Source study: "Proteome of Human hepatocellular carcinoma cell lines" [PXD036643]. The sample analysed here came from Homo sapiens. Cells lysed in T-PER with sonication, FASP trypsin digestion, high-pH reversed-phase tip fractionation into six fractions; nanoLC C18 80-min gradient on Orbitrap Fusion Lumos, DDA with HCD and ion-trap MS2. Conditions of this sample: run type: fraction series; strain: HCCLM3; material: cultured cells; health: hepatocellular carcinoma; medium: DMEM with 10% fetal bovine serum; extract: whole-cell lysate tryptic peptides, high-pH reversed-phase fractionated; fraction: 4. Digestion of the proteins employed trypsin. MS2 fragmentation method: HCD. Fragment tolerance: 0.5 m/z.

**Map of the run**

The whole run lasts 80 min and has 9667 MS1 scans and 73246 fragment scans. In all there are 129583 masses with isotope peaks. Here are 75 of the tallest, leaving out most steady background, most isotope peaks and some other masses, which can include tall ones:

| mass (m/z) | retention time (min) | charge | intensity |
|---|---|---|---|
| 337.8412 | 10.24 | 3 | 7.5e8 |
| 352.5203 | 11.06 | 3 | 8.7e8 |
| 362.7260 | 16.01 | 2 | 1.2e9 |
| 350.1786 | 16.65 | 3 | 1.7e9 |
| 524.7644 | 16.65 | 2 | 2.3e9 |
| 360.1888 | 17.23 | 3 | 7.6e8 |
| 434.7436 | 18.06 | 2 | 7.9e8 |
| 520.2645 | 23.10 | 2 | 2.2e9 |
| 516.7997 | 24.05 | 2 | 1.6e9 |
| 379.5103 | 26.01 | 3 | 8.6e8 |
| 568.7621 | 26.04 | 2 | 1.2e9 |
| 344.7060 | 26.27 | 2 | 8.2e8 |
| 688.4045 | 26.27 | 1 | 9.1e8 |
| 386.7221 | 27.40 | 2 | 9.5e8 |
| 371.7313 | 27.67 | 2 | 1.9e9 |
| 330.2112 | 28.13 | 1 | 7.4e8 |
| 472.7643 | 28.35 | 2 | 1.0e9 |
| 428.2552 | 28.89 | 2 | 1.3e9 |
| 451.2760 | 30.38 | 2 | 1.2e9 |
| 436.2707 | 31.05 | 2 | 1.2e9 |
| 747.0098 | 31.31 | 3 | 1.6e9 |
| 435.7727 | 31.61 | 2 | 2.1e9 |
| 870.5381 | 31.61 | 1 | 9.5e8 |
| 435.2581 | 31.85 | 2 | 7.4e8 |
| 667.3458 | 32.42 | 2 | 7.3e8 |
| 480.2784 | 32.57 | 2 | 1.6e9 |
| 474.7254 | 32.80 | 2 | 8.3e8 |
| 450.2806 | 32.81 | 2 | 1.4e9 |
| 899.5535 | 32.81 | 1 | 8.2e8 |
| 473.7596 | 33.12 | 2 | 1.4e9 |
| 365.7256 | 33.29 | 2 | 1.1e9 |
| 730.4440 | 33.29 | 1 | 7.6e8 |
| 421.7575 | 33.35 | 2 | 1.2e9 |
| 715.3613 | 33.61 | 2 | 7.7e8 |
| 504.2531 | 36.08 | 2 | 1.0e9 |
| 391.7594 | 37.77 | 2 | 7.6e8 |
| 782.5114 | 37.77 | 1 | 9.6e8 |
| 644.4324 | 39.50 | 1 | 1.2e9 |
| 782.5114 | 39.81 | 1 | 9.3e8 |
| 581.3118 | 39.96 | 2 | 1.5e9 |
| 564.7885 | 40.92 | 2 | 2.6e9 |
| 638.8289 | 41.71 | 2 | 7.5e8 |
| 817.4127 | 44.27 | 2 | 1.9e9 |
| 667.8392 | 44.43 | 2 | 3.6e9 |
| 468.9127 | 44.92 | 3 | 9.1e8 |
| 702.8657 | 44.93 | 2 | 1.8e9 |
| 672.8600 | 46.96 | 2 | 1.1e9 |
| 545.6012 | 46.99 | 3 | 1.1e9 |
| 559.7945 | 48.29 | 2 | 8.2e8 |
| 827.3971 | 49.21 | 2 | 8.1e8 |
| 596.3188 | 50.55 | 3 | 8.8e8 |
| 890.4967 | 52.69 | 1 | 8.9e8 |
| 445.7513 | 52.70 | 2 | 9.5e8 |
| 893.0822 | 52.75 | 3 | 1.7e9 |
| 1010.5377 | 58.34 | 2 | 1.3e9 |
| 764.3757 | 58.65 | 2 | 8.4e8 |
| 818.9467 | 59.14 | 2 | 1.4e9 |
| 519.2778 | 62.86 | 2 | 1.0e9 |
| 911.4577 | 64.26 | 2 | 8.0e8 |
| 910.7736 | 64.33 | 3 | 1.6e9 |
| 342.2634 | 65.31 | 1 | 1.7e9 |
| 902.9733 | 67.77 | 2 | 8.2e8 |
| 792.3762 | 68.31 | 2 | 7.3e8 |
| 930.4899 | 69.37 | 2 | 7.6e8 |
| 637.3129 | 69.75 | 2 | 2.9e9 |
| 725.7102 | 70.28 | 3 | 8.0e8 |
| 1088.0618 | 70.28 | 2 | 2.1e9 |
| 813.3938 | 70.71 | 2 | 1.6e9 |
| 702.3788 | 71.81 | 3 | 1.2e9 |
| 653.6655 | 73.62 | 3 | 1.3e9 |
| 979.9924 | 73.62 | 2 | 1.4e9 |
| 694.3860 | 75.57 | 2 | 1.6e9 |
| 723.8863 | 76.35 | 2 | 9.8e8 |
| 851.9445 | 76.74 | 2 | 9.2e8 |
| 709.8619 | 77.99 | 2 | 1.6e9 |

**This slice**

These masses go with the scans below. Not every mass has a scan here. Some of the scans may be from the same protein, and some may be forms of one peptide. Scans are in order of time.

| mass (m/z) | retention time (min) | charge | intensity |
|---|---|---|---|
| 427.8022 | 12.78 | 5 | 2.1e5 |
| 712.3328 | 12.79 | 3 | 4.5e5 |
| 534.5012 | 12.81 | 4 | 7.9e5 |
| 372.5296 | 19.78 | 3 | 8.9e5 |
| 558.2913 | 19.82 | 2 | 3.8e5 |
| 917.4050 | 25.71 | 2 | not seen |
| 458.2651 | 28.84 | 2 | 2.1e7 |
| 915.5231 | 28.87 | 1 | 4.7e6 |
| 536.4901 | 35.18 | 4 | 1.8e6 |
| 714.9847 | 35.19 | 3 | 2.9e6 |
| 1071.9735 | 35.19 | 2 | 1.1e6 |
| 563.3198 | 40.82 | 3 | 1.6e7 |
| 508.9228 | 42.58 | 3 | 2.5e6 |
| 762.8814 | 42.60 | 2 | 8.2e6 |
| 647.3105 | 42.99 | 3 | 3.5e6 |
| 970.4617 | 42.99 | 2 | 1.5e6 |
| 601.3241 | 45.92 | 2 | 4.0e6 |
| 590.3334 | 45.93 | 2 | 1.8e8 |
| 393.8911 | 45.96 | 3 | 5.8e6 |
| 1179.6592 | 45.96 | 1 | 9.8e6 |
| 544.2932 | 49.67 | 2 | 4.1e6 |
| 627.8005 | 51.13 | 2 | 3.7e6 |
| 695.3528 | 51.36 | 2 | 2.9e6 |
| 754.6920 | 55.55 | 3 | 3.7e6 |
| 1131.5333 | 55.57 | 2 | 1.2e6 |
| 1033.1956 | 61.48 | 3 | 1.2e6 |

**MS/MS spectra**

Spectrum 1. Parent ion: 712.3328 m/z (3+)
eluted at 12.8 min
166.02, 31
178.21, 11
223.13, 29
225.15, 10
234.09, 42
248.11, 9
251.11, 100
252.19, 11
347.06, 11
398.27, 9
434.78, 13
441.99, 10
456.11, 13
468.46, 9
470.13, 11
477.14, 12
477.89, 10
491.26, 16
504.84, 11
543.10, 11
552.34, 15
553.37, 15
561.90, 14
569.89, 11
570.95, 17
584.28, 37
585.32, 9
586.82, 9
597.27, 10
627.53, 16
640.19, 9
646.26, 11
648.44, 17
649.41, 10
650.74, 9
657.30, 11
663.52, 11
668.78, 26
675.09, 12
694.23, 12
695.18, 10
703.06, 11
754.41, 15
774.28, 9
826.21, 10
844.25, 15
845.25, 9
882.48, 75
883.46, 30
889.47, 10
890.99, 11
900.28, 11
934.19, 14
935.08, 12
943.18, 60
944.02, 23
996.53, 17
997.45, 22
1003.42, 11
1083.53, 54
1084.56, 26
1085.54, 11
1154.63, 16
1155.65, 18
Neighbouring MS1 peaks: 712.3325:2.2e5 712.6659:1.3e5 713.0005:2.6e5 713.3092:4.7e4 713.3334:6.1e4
Putative peptide: LHSC(+57.02)VSC(+57.02)HASNPSNPRPSK 99%
Ions assigned:
ion	m/z
y2	234.09
y3++	166.02
y5	584.28
y8	882.48
y9	996.53
y10	1083.53
y11	1154.63
y12++	646.26
y17++	943.18
b2	251.11
b5	597.27
b7	844.25
b8++	491.26
b11++	627.53
a2	223.13
y5 isotope	585.32
b7 isotope	845.25
y8 isotope	883.46
y10 isotope	1084.56

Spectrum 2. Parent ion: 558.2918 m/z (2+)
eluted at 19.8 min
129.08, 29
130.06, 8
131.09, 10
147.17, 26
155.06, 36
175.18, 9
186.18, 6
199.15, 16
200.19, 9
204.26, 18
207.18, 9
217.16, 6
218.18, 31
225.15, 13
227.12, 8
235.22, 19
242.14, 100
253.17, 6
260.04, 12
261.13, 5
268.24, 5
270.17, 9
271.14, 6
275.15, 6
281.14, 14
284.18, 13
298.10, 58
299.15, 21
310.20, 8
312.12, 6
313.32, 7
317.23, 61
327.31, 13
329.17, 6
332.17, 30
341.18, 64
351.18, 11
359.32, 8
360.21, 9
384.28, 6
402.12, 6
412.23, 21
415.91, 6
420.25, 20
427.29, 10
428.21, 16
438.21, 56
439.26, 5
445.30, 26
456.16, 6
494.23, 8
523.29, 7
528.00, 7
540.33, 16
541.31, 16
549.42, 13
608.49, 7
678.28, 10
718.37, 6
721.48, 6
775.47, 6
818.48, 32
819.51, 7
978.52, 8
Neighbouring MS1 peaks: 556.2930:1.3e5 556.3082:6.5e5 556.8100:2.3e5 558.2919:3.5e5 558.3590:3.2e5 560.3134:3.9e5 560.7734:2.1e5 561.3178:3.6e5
Putative peptide: HC(+57.02)PLGIPHGK 99%
Ions assigned:
ion	m/z
y1	147.17
y2	204.26
y3	341.18
y4	438.21
y6	608.49
y7	721.48
y8	818.48
y9	978.52
b2	298.10
b6	678.28
b7	775.47
y1-H2O	129.08
y2-H2O	186.18
y4-H2O	420.25
a2	270.17
prec-H2O++	549.42
y4 isotope	439.26
y8 isotope	819.51

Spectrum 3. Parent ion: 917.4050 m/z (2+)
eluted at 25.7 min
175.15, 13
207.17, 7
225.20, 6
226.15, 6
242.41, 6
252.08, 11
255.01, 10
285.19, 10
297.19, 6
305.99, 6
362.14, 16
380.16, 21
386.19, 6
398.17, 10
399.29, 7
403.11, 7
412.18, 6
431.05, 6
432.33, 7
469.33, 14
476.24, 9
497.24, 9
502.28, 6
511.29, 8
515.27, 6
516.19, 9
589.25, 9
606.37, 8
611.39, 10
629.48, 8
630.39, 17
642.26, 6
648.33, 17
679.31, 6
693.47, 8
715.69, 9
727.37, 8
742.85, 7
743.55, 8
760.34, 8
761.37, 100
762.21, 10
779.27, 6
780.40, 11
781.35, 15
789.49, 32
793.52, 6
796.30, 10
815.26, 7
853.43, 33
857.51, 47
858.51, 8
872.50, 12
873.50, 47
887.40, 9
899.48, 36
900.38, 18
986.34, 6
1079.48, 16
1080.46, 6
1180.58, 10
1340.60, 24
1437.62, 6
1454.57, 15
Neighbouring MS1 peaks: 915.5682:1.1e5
Putative peptide: ELHNC(+57.02)TGNSSQHFFR 99%
Ions assigned:
ion	m/z
y1	175.15
y3	469.33
y4	606.37
y9	1079.48
y10	1180.58
y11	1340.60
y12	1454.57
y13++	796.30
b3	380.16
y4-NH3	589.25
y12-NH3	1437.62
b2-H2O	225.20
b2-NH3	226.15
b3-H2O	362.14
b4-H2O	476.24
a6	727.37
y9 isotope	1080.46

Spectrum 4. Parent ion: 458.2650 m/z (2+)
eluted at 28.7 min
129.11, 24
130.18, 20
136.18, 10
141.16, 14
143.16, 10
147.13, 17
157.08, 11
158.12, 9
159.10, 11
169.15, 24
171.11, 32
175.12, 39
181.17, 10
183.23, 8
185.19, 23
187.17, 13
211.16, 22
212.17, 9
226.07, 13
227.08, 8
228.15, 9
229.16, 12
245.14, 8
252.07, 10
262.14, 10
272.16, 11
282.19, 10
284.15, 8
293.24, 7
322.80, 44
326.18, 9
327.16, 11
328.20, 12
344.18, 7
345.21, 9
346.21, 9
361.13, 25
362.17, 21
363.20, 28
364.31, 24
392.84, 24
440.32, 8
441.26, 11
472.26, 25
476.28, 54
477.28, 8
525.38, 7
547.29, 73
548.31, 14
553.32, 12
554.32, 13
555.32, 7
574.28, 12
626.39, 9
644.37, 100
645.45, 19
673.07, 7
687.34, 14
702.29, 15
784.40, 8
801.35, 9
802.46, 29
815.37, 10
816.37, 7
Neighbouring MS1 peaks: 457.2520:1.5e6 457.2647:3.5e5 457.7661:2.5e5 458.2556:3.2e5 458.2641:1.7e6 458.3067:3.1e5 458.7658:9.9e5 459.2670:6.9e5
Putative peptide: LGTPALTSR 99%
Ions assigned:
ion	m/z
y1	175.12
y2	262.14
y3	363.20
y4	476.28
y5	547.29
y6	644.37
y6++	322.80
y8	802.46
b2	171.11
b3	272.16
b5	440.32
b6	553.32
y1-H2O	157.08
y2-NH3	245.14
y3-H2O	345.21
y3-NH3	346.21
y8-H2O	784.40
a2	143.16
a6	525.38
y6-H2O or a7	626.39
y4 isotope	477.28
y5 isotope	548.31
y6 isotope	645.45

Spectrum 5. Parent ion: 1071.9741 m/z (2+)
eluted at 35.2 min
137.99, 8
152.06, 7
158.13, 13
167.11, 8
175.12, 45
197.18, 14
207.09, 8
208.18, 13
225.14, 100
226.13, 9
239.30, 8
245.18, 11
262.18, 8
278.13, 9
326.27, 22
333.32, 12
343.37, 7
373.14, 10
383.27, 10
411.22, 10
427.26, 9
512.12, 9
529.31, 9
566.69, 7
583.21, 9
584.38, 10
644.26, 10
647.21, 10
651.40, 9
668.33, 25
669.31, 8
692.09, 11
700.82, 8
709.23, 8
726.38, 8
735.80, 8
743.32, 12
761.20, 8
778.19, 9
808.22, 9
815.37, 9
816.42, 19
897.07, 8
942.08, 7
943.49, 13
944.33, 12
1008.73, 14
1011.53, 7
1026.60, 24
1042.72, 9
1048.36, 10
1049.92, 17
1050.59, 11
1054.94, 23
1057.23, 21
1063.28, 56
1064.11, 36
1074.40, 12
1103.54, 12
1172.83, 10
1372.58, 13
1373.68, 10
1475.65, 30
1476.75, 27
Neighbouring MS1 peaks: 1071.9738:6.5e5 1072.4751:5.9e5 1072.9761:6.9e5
Putative peptide: SHTGERPFQC(+57.02)SLC(+57.02)SYASR 99%
Ions assigned:
ion	m/z
y1	175.12
y2	262.18
y3	333.32
y5	583.21
y6	743.32
y8	943.49
y9	1103.54
y12	1475.65
y13++	816.42
b2	225.14
b3	326.27
b4	383.27
b5	512.12
b6	668.33
b12++	700.82
y1-NH3	158.13
y2-NH3	245.18
y6-NH3	726.38
b2-H2O	207.09
b6-NH3	651.40
b15-H2O++	897.07
a2	197.18
prec-H2O++	1063.28
b6 isotope	669.31
y12 isotope	1476.75

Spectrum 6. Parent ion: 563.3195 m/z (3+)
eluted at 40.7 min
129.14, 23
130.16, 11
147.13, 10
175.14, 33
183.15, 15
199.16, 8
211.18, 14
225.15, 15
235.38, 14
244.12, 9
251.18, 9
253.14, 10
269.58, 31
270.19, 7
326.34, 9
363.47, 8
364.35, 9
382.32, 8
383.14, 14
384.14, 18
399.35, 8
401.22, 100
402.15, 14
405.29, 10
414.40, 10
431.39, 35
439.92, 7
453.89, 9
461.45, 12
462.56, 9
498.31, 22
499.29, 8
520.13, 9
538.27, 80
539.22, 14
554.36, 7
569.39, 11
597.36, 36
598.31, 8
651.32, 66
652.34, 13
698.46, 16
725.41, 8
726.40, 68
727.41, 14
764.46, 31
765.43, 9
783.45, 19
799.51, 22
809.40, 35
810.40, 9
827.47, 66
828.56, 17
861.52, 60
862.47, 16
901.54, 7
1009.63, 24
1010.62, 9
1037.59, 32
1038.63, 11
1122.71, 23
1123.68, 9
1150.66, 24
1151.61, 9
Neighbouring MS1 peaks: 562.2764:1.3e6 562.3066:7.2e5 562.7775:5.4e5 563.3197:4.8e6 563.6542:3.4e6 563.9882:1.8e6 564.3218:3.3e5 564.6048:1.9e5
Putative peptide: LREVVETPLLHPER 99%
Ions assigned:
ion	m/z
y1	175.14
y3	401.22
y4	538.27
y4++	269.58
y5	651.32
y5++	326.34
y6	764.46
y7	861.52
y7++	431.39
b2	270.19
b3	399.35
b4	498.31
b5	597.36
b6	726.40
b7	827.47
b7++	414.40
b9	1037.59
b10	1150.66
y3-NH3	384.14
b2-NH3	253.14
b3-NH3	382.32
b7-H2O++	405.29
b8-H2O++	453.89
a5	569.39
a6	698.46
y3 isotope	402.15
b4 isotope	499.29
y4 isotope	539.22
b5 isotope	598.31
y5 isotope	652.34
b6 isotope	727.41
y6 isotope	765.43
b7 isotope	828.56
y7 isotope	862.47
b9 isotope	1038.63
b10 isotope	1151.61

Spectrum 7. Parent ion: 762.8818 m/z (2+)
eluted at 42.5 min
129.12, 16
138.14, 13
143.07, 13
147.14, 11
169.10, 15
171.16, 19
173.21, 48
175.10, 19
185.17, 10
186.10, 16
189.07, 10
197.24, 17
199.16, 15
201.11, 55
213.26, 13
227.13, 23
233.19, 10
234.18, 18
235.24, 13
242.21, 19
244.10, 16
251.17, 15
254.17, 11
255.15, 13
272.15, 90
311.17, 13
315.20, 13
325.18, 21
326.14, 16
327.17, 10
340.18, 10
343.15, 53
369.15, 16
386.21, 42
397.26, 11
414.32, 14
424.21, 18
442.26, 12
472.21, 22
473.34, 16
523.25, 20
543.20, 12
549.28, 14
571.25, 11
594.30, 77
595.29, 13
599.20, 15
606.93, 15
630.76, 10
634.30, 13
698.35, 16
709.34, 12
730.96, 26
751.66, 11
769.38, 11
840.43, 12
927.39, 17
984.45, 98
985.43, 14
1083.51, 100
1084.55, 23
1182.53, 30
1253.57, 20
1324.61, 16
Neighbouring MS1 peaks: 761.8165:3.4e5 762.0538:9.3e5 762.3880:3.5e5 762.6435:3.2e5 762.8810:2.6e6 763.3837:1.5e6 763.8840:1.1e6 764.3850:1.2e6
Putative peptide: SIAAVVGSMDAHPNR 99%
Ions assigned:
ion	m/z
y1	175.10
y3	386.21
y4	523.25
y5	594.30
y6	709.34
y7	840.43
y8	927.39
y9	984.45
y10	1083.51
y11	1182.53
y12	1253.57
y13	1324.61
b2	201.11
b3	272.15
b4	343.15
b5	442.26
y3-NH3	369.15
b3-H2O	254.17
b4-H2O	325.18
b5-H2O	424.21
a2	173.21
a3	244.10
a4	315.20
a5	414.32
y5 isotope	595.29
y9 isotope	985.43
y10 isotope	1084.55

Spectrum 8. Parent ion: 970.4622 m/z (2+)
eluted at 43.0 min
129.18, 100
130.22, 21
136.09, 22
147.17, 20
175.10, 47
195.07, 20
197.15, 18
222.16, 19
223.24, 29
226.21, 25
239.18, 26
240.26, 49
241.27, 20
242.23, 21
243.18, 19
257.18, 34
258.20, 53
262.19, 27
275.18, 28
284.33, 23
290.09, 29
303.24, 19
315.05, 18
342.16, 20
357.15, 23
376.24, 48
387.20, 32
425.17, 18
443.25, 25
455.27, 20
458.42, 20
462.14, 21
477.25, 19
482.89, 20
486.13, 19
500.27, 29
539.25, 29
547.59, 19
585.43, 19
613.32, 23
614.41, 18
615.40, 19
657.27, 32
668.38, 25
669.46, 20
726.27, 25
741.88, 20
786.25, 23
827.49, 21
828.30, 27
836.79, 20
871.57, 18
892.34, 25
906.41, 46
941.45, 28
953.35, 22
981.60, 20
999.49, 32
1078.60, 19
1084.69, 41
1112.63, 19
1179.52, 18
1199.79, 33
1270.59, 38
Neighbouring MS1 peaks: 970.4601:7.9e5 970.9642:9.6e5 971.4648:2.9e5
Putative peptide: KEELNFTHIC(+57.02)EYTQK 99%
Ions assigned:
ion	m/z
y1	147.17
y2	275.18
y3	376.24
y4	539.25
y5	668.38
y6	828.30
y7	941.45
y8	1078.60
y9	1179.52
y14++	906.41
b2	258.20
b3	387.20
b4	500.27
b8	999.49
b9	1112.63
y1-H2O	129.18
y2-H2O	257.18
immonium Y	136.09

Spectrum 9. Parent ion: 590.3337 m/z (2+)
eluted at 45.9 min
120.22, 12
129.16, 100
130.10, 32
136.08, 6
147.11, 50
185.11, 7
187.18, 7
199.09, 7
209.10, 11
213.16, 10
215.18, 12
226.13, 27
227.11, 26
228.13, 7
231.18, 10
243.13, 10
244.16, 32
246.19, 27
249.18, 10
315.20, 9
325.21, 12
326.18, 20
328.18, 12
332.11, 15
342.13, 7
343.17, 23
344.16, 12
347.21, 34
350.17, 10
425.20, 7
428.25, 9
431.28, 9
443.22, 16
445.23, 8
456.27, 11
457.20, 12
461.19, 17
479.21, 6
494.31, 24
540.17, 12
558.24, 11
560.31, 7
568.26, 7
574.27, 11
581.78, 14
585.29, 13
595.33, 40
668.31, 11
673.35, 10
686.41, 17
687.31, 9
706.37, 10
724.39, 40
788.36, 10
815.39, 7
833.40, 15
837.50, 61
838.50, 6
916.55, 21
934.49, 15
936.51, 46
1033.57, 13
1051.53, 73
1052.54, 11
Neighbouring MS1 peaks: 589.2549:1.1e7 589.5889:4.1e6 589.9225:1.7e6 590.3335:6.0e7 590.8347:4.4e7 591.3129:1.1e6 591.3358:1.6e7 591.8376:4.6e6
Putative peptide: KDVLETFTVK 99%
Ions assigned:
ion	m/z
y1	147.11
y2	246.19
y3	347.21
y4	494.31
y5	595.33
y6	724.39
y7	837.50
y8	936.51
y9	1051.53
b2	244.16
b3	343.17
b4	456.27
b5	585.29
b6	686.41
b7	833.40
b8	934.49
b9	1033.57
y1-H2O	129.16
y6-H2O	706.37
b2-H2O	226.13
b3-H2O	325.21
b3-NH3	326.18
b5-NH3	568.26
b6-H2O	668.31
b7-H2O	815.39
b8-H2O	916.55
a3	315.20
a4	428.25
immonium F	120.22
b6 isotope	687.31
y7 isotope	838.50
y9 isotope	1052.54

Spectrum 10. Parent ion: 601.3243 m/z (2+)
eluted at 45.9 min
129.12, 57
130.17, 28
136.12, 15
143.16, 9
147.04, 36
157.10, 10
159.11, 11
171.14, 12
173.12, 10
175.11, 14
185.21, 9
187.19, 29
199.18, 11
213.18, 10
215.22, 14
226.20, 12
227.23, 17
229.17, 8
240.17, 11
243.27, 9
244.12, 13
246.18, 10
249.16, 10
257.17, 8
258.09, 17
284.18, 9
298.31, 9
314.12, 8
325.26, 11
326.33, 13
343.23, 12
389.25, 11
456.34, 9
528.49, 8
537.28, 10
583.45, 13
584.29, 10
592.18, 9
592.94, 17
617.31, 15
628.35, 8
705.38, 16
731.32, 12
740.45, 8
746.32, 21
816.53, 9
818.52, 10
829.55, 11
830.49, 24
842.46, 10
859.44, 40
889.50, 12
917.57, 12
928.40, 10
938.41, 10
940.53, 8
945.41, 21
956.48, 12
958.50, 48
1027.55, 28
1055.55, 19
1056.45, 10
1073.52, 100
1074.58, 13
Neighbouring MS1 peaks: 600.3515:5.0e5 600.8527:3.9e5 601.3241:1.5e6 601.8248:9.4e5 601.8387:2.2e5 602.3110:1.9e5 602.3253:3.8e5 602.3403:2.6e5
Relative to scan 9, this peptide measures about 21.98 Da heavier. The peaks in common include scan 9's b2, b3, b4, y1 and y2. Shifted by that mass: that scan's b8 to 956.48, b9 to 1055.55, y6 to 746.32, y7 to 859.44, y8 to 958.50.
Putative peptide: KDVLETFTVK with a sodium ion in place of a proton (+21.982 Da); the site is not settled 90%
Ions assigned:
ion	m/z
y1	147.04
y2	246.18
y5++	298.31
y6	746.32
y7	859.44
y8	958.50
y9	1073.52
y9++	537.28
b2	244.12
b3	343.23
b4	456.34
b8	956.48
b9	1055.55
y1-H2O	129.12
y2-NH3	229.17
y7-NH3	842.46
y8-H2O	940.53
b2-H2O	226.20
b3-H2O	325.26
b8-H2O	938.41
a9	1027.55
prec-H2O++	592.18
b9 isotope	1056.45
y9 isotope	1074.58

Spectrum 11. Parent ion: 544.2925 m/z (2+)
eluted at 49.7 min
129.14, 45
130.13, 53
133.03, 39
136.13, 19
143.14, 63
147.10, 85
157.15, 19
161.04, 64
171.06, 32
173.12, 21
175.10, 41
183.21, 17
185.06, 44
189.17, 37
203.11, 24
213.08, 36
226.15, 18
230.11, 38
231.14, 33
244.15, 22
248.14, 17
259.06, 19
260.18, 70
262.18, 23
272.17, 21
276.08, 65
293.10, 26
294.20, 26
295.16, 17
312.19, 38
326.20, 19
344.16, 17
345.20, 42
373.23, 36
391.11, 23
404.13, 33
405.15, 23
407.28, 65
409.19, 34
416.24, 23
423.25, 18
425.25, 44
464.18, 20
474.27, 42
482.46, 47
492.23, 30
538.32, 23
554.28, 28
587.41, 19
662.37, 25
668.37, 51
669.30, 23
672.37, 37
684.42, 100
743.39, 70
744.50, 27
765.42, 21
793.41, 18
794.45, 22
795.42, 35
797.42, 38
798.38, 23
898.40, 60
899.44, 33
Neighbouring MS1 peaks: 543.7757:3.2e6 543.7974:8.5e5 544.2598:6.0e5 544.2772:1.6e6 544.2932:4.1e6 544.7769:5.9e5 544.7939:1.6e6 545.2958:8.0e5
Putative peptide: C(+57.02)DQPLTLLK 99%
Ions assigned:
ion	m/z
y1	147.10
y2	260.18
y3	373.23
y4	474.27
y5	587.41
y5++	294.20
y6	684.42
y8++	464.18
b2	276.08
b3	404.13
y7-H2O	794.45
a1	133.03
a2	248.14

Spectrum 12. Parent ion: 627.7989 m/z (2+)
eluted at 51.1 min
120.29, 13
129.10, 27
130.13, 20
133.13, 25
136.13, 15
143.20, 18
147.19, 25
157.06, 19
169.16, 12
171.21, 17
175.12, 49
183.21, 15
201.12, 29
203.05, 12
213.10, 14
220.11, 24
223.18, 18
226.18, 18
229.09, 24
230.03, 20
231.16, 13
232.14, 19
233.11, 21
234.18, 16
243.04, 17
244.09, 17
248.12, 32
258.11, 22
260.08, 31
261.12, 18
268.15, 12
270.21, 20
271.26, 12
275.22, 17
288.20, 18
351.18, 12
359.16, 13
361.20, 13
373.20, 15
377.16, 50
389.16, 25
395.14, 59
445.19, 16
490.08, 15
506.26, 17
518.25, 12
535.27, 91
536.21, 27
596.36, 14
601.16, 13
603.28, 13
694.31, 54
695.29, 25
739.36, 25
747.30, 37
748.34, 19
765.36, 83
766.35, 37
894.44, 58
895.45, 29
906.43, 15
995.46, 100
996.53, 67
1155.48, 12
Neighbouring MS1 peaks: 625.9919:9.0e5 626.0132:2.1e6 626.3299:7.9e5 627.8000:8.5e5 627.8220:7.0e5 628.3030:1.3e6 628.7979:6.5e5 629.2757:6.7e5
Putative peptide: VC(+57.02)TEAGMFAIR 99%
Ions assigned:
ion	m/z
y1	175.12
y2	288.20
y3	359.16
y4	506.26
y6	694.31
y7	765.36
y8	894.44
y9	995.46
y10	1155.48
b2	260.08
b3	361.20
b4	490.08
y1-H2O	157.06
y2-H2O	270.21
a2	232.14
y6 isotope	695.29
y7 isotope	766.35
y8 isotope	895.45
y9 isotope	996.53

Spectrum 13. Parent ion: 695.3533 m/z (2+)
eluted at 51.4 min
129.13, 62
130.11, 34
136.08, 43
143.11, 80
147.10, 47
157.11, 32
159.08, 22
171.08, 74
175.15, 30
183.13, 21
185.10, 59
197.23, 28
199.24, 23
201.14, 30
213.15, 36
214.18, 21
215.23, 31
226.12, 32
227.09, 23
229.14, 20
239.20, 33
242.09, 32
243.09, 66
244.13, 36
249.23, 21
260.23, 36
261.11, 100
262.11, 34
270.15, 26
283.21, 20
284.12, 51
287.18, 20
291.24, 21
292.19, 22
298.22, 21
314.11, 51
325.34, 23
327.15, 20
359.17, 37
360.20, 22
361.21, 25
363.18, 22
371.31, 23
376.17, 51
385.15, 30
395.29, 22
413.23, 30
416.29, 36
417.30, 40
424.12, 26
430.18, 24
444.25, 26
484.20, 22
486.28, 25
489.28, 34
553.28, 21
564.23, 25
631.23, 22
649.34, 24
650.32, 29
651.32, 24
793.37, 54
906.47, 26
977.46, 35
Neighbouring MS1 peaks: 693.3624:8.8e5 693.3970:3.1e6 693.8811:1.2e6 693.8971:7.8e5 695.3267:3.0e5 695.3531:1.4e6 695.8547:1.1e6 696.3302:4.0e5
Putative peptide: AVLEALGSC(+57.02)LN(+0.98)NK 55%; alternatively AVLEALGSC(+57.02)LNN(+0.98)K 40%
The fragments leave the site open.
Ions assigned under the best match:
ion	m/z
y1	147.10
y2	261.11
y3	376.17
y4	489.28
y5	649.34
y7	793.37
y8	906.47
y9	977.46
b2	171.08
b3	284.12
b4	413.23
b5	484.20
y1-H2O	129.13
y2-H2O	243.09
y5-H2O	631.23
b4-H2O	395.29
a2	143.11

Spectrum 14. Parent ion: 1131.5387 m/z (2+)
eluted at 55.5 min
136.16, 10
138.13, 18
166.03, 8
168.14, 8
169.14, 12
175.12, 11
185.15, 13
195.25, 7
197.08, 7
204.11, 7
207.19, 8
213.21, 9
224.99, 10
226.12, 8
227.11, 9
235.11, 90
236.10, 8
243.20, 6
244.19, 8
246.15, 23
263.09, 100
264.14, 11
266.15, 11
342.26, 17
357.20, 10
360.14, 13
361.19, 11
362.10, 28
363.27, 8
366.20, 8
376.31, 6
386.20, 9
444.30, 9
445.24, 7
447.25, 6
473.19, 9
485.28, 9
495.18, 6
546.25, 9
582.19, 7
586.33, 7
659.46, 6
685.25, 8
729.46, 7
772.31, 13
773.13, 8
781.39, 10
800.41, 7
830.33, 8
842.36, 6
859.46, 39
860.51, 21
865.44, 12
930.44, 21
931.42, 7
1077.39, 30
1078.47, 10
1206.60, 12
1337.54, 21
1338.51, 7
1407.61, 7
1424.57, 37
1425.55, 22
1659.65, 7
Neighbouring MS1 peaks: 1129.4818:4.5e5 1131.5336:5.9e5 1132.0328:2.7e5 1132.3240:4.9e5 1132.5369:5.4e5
Putative peptide: VYVIEPHSMEFAPC(+57.02)QVEAR 99%
Ions assigned:
ion	m/z
y1	175.12
y2	246.15
y7	859.46
y8	930.44
y9	1077.39
y10	1206.60
y11	1337.54
y12	1424.57
y13++	781.39
b2	263.09
b3	362.10
y3-H2O	357.20
y7-NH3	842.36
y12-NH3	1407.61
y13-H2O++	772.31
b5-H2O	586.33
a2	235.11
a4	447.25
immonium Y	136.16
b3 isotope	363.27
y7 isotope	860.51
y8 isotope	931.42
y9 isotope	1078.47
y11 isotope	1338.51
y12 isotope	1425.55

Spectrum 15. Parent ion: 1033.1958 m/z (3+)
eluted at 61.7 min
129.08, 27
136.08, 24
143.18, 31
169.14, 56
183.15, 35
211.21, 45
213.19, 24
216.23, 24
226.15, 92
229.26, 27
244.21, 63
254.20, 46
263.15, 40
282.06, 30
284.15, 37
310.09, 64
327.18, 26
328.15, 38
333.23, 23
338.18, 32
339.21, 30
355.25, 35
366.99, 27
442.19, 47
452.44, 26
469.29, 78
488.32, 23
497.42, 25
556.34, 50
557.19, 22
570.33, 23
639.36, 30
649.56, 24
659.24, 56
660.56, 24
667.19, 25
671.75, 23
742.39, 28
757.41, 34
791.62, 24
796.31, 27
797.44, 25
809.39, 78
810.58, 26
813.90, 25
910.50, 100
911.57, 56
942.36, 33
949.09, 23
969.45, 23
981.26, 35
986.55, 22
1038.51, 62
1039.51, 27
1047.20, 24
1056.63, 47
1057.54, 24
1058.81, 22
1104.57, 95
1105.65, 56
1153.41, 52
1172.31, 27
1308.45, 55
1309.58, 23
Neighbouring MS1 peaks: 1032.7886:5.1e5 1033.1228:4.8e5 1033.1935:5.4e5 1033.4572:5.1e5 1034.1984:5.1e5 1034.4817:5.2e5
Putative peptide: KLAGVHALQASELVVTYFFC(+57.02)GEEIPYR 45%; alternatively MGYTPLHVGC(+57.02)HYGNIKIVNFLLQHSAK 5%
The fragments do not clearly separate these candidates.
Ions assigned under the best match:
ion	m/z
y2	338.18
y12++	791.62
y23+++	910.50
b5	469.29
b16++	809.39
b19++	1038.51
immonium Y	136.08

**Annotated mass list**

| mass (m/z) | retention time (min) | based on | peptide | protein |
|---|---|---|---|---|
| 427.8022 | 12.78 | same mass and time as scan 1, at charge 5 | LHSC(+57.02)VSC(+57.02)HASNPSNPRPSK | NSD2 |
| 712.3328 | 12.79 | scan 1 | LHSC(+57.02)VSC(+57.02)HASNPSNPRPSK | NSD2 |
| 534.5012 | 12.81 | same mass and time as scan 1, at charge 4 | LHSC(+57.02)VSC(+57.02)HASNPSNPRPSK | NSD2 |
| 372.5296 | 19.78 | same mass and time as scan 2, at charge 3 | HC(+57.02)PLGIPHGK | HEATR5A |
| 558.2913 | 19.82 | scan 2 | HC(+57.02)PLGIPHGK | HEATR5A |
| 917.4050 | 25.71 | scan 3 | ELHNC(+57.02)TGNSSQHFFR | AKAP11 |
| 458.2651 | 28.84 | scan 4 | LGTPALTSR | SHMT1 |
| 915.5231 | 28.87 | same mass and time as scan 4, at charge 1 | LGTPALTSR | SHMT1 |
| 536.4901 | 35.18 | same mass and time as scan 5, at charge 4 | SHTGERPFQC(+57.02)SLC(+57.02)SYASR | CTCF |
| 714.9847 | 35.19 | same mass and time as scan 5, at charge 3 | SHTGERPFQC(+57.02)SLC(+57.02)SYASR | CTCF |
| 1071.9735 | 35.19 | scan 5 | SHTGERPFQC(+57.02)SLC(+57.02)SYASR | CTCF |
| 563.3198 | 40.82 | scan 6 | LREVVETPLLHPER | PSMC2 |
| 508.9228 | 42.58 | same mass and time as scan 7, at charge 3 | SIAAVVGSMDAHPNR | AGO2 |
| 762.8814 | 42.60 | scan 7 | SIAAVVGSMDAHPNR | AGO2 |
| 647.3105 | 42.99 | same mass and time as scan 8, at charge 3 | KEELNFTHIC(+57.02)EYTQK | UTP25 |
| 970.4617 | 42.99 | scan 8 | KEELNFTHIC(+57.02)EYTQK | UTP25 |
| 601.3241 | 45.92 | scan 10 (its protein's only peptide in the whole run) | KDVLETFTVK with a sodium ion in place of a proton (+21.982 Da); the site is not settled | CD9 (rests on one peptide) |
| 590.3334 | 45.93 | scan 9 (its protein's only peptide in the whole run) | KDVLETFTVK | CD9 (rests on one peptide) |
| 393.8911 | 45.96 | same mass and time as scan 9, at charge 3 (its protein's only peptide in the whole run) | KDVLETFTVK | CD9 (rests on one peptide) |
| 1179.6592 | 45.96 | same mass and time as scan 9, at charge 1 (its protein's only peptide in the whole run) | KDVLETFTVK | CD9 (rests on one peptide) |
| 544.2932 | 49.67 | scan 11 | C(+57.02)DQPLTLLK | METTL9 |
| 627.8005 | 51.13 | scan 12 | VC(+57.02)TEAGMFAIR | PSMC2 (or a close relative) |
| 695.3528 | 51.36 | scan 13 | AVLEALGSC(+57.02)LN(+0.98)NK (site uncertain) | SHMT1 |
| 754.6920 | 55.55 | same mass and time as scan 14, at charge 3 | VYVIEPHSMEFAPC(+57.02)QVEAR | NUP210 |
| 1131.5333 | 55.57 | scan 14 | VYVIEPHSMEFAPC(+57.02)QVEAR | NUP210 |
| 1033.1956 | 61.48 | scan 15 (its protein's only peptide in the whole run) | KLAGVHALQASELVVTYFFC(+57.02)GEEIPYR (only a guess) | AXIN2, if the peptide is right (rests on one peptide) |

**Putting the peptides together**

- Scans 4 and 13: 2 peptides of Serine hydroxymethyltransferase, cytosolic (SHMT1, P34896). These scans cover residues 60-72 and 403-411 of its 483 residues.
- Scans 6 and 12: 2 peptides of 26S proteasome regulatory subunit 7 (PSMC2, P35998). These scans cover residues 187-200 and 388-398 of its 433 residues. 1 of the peptides could also come from a close relative.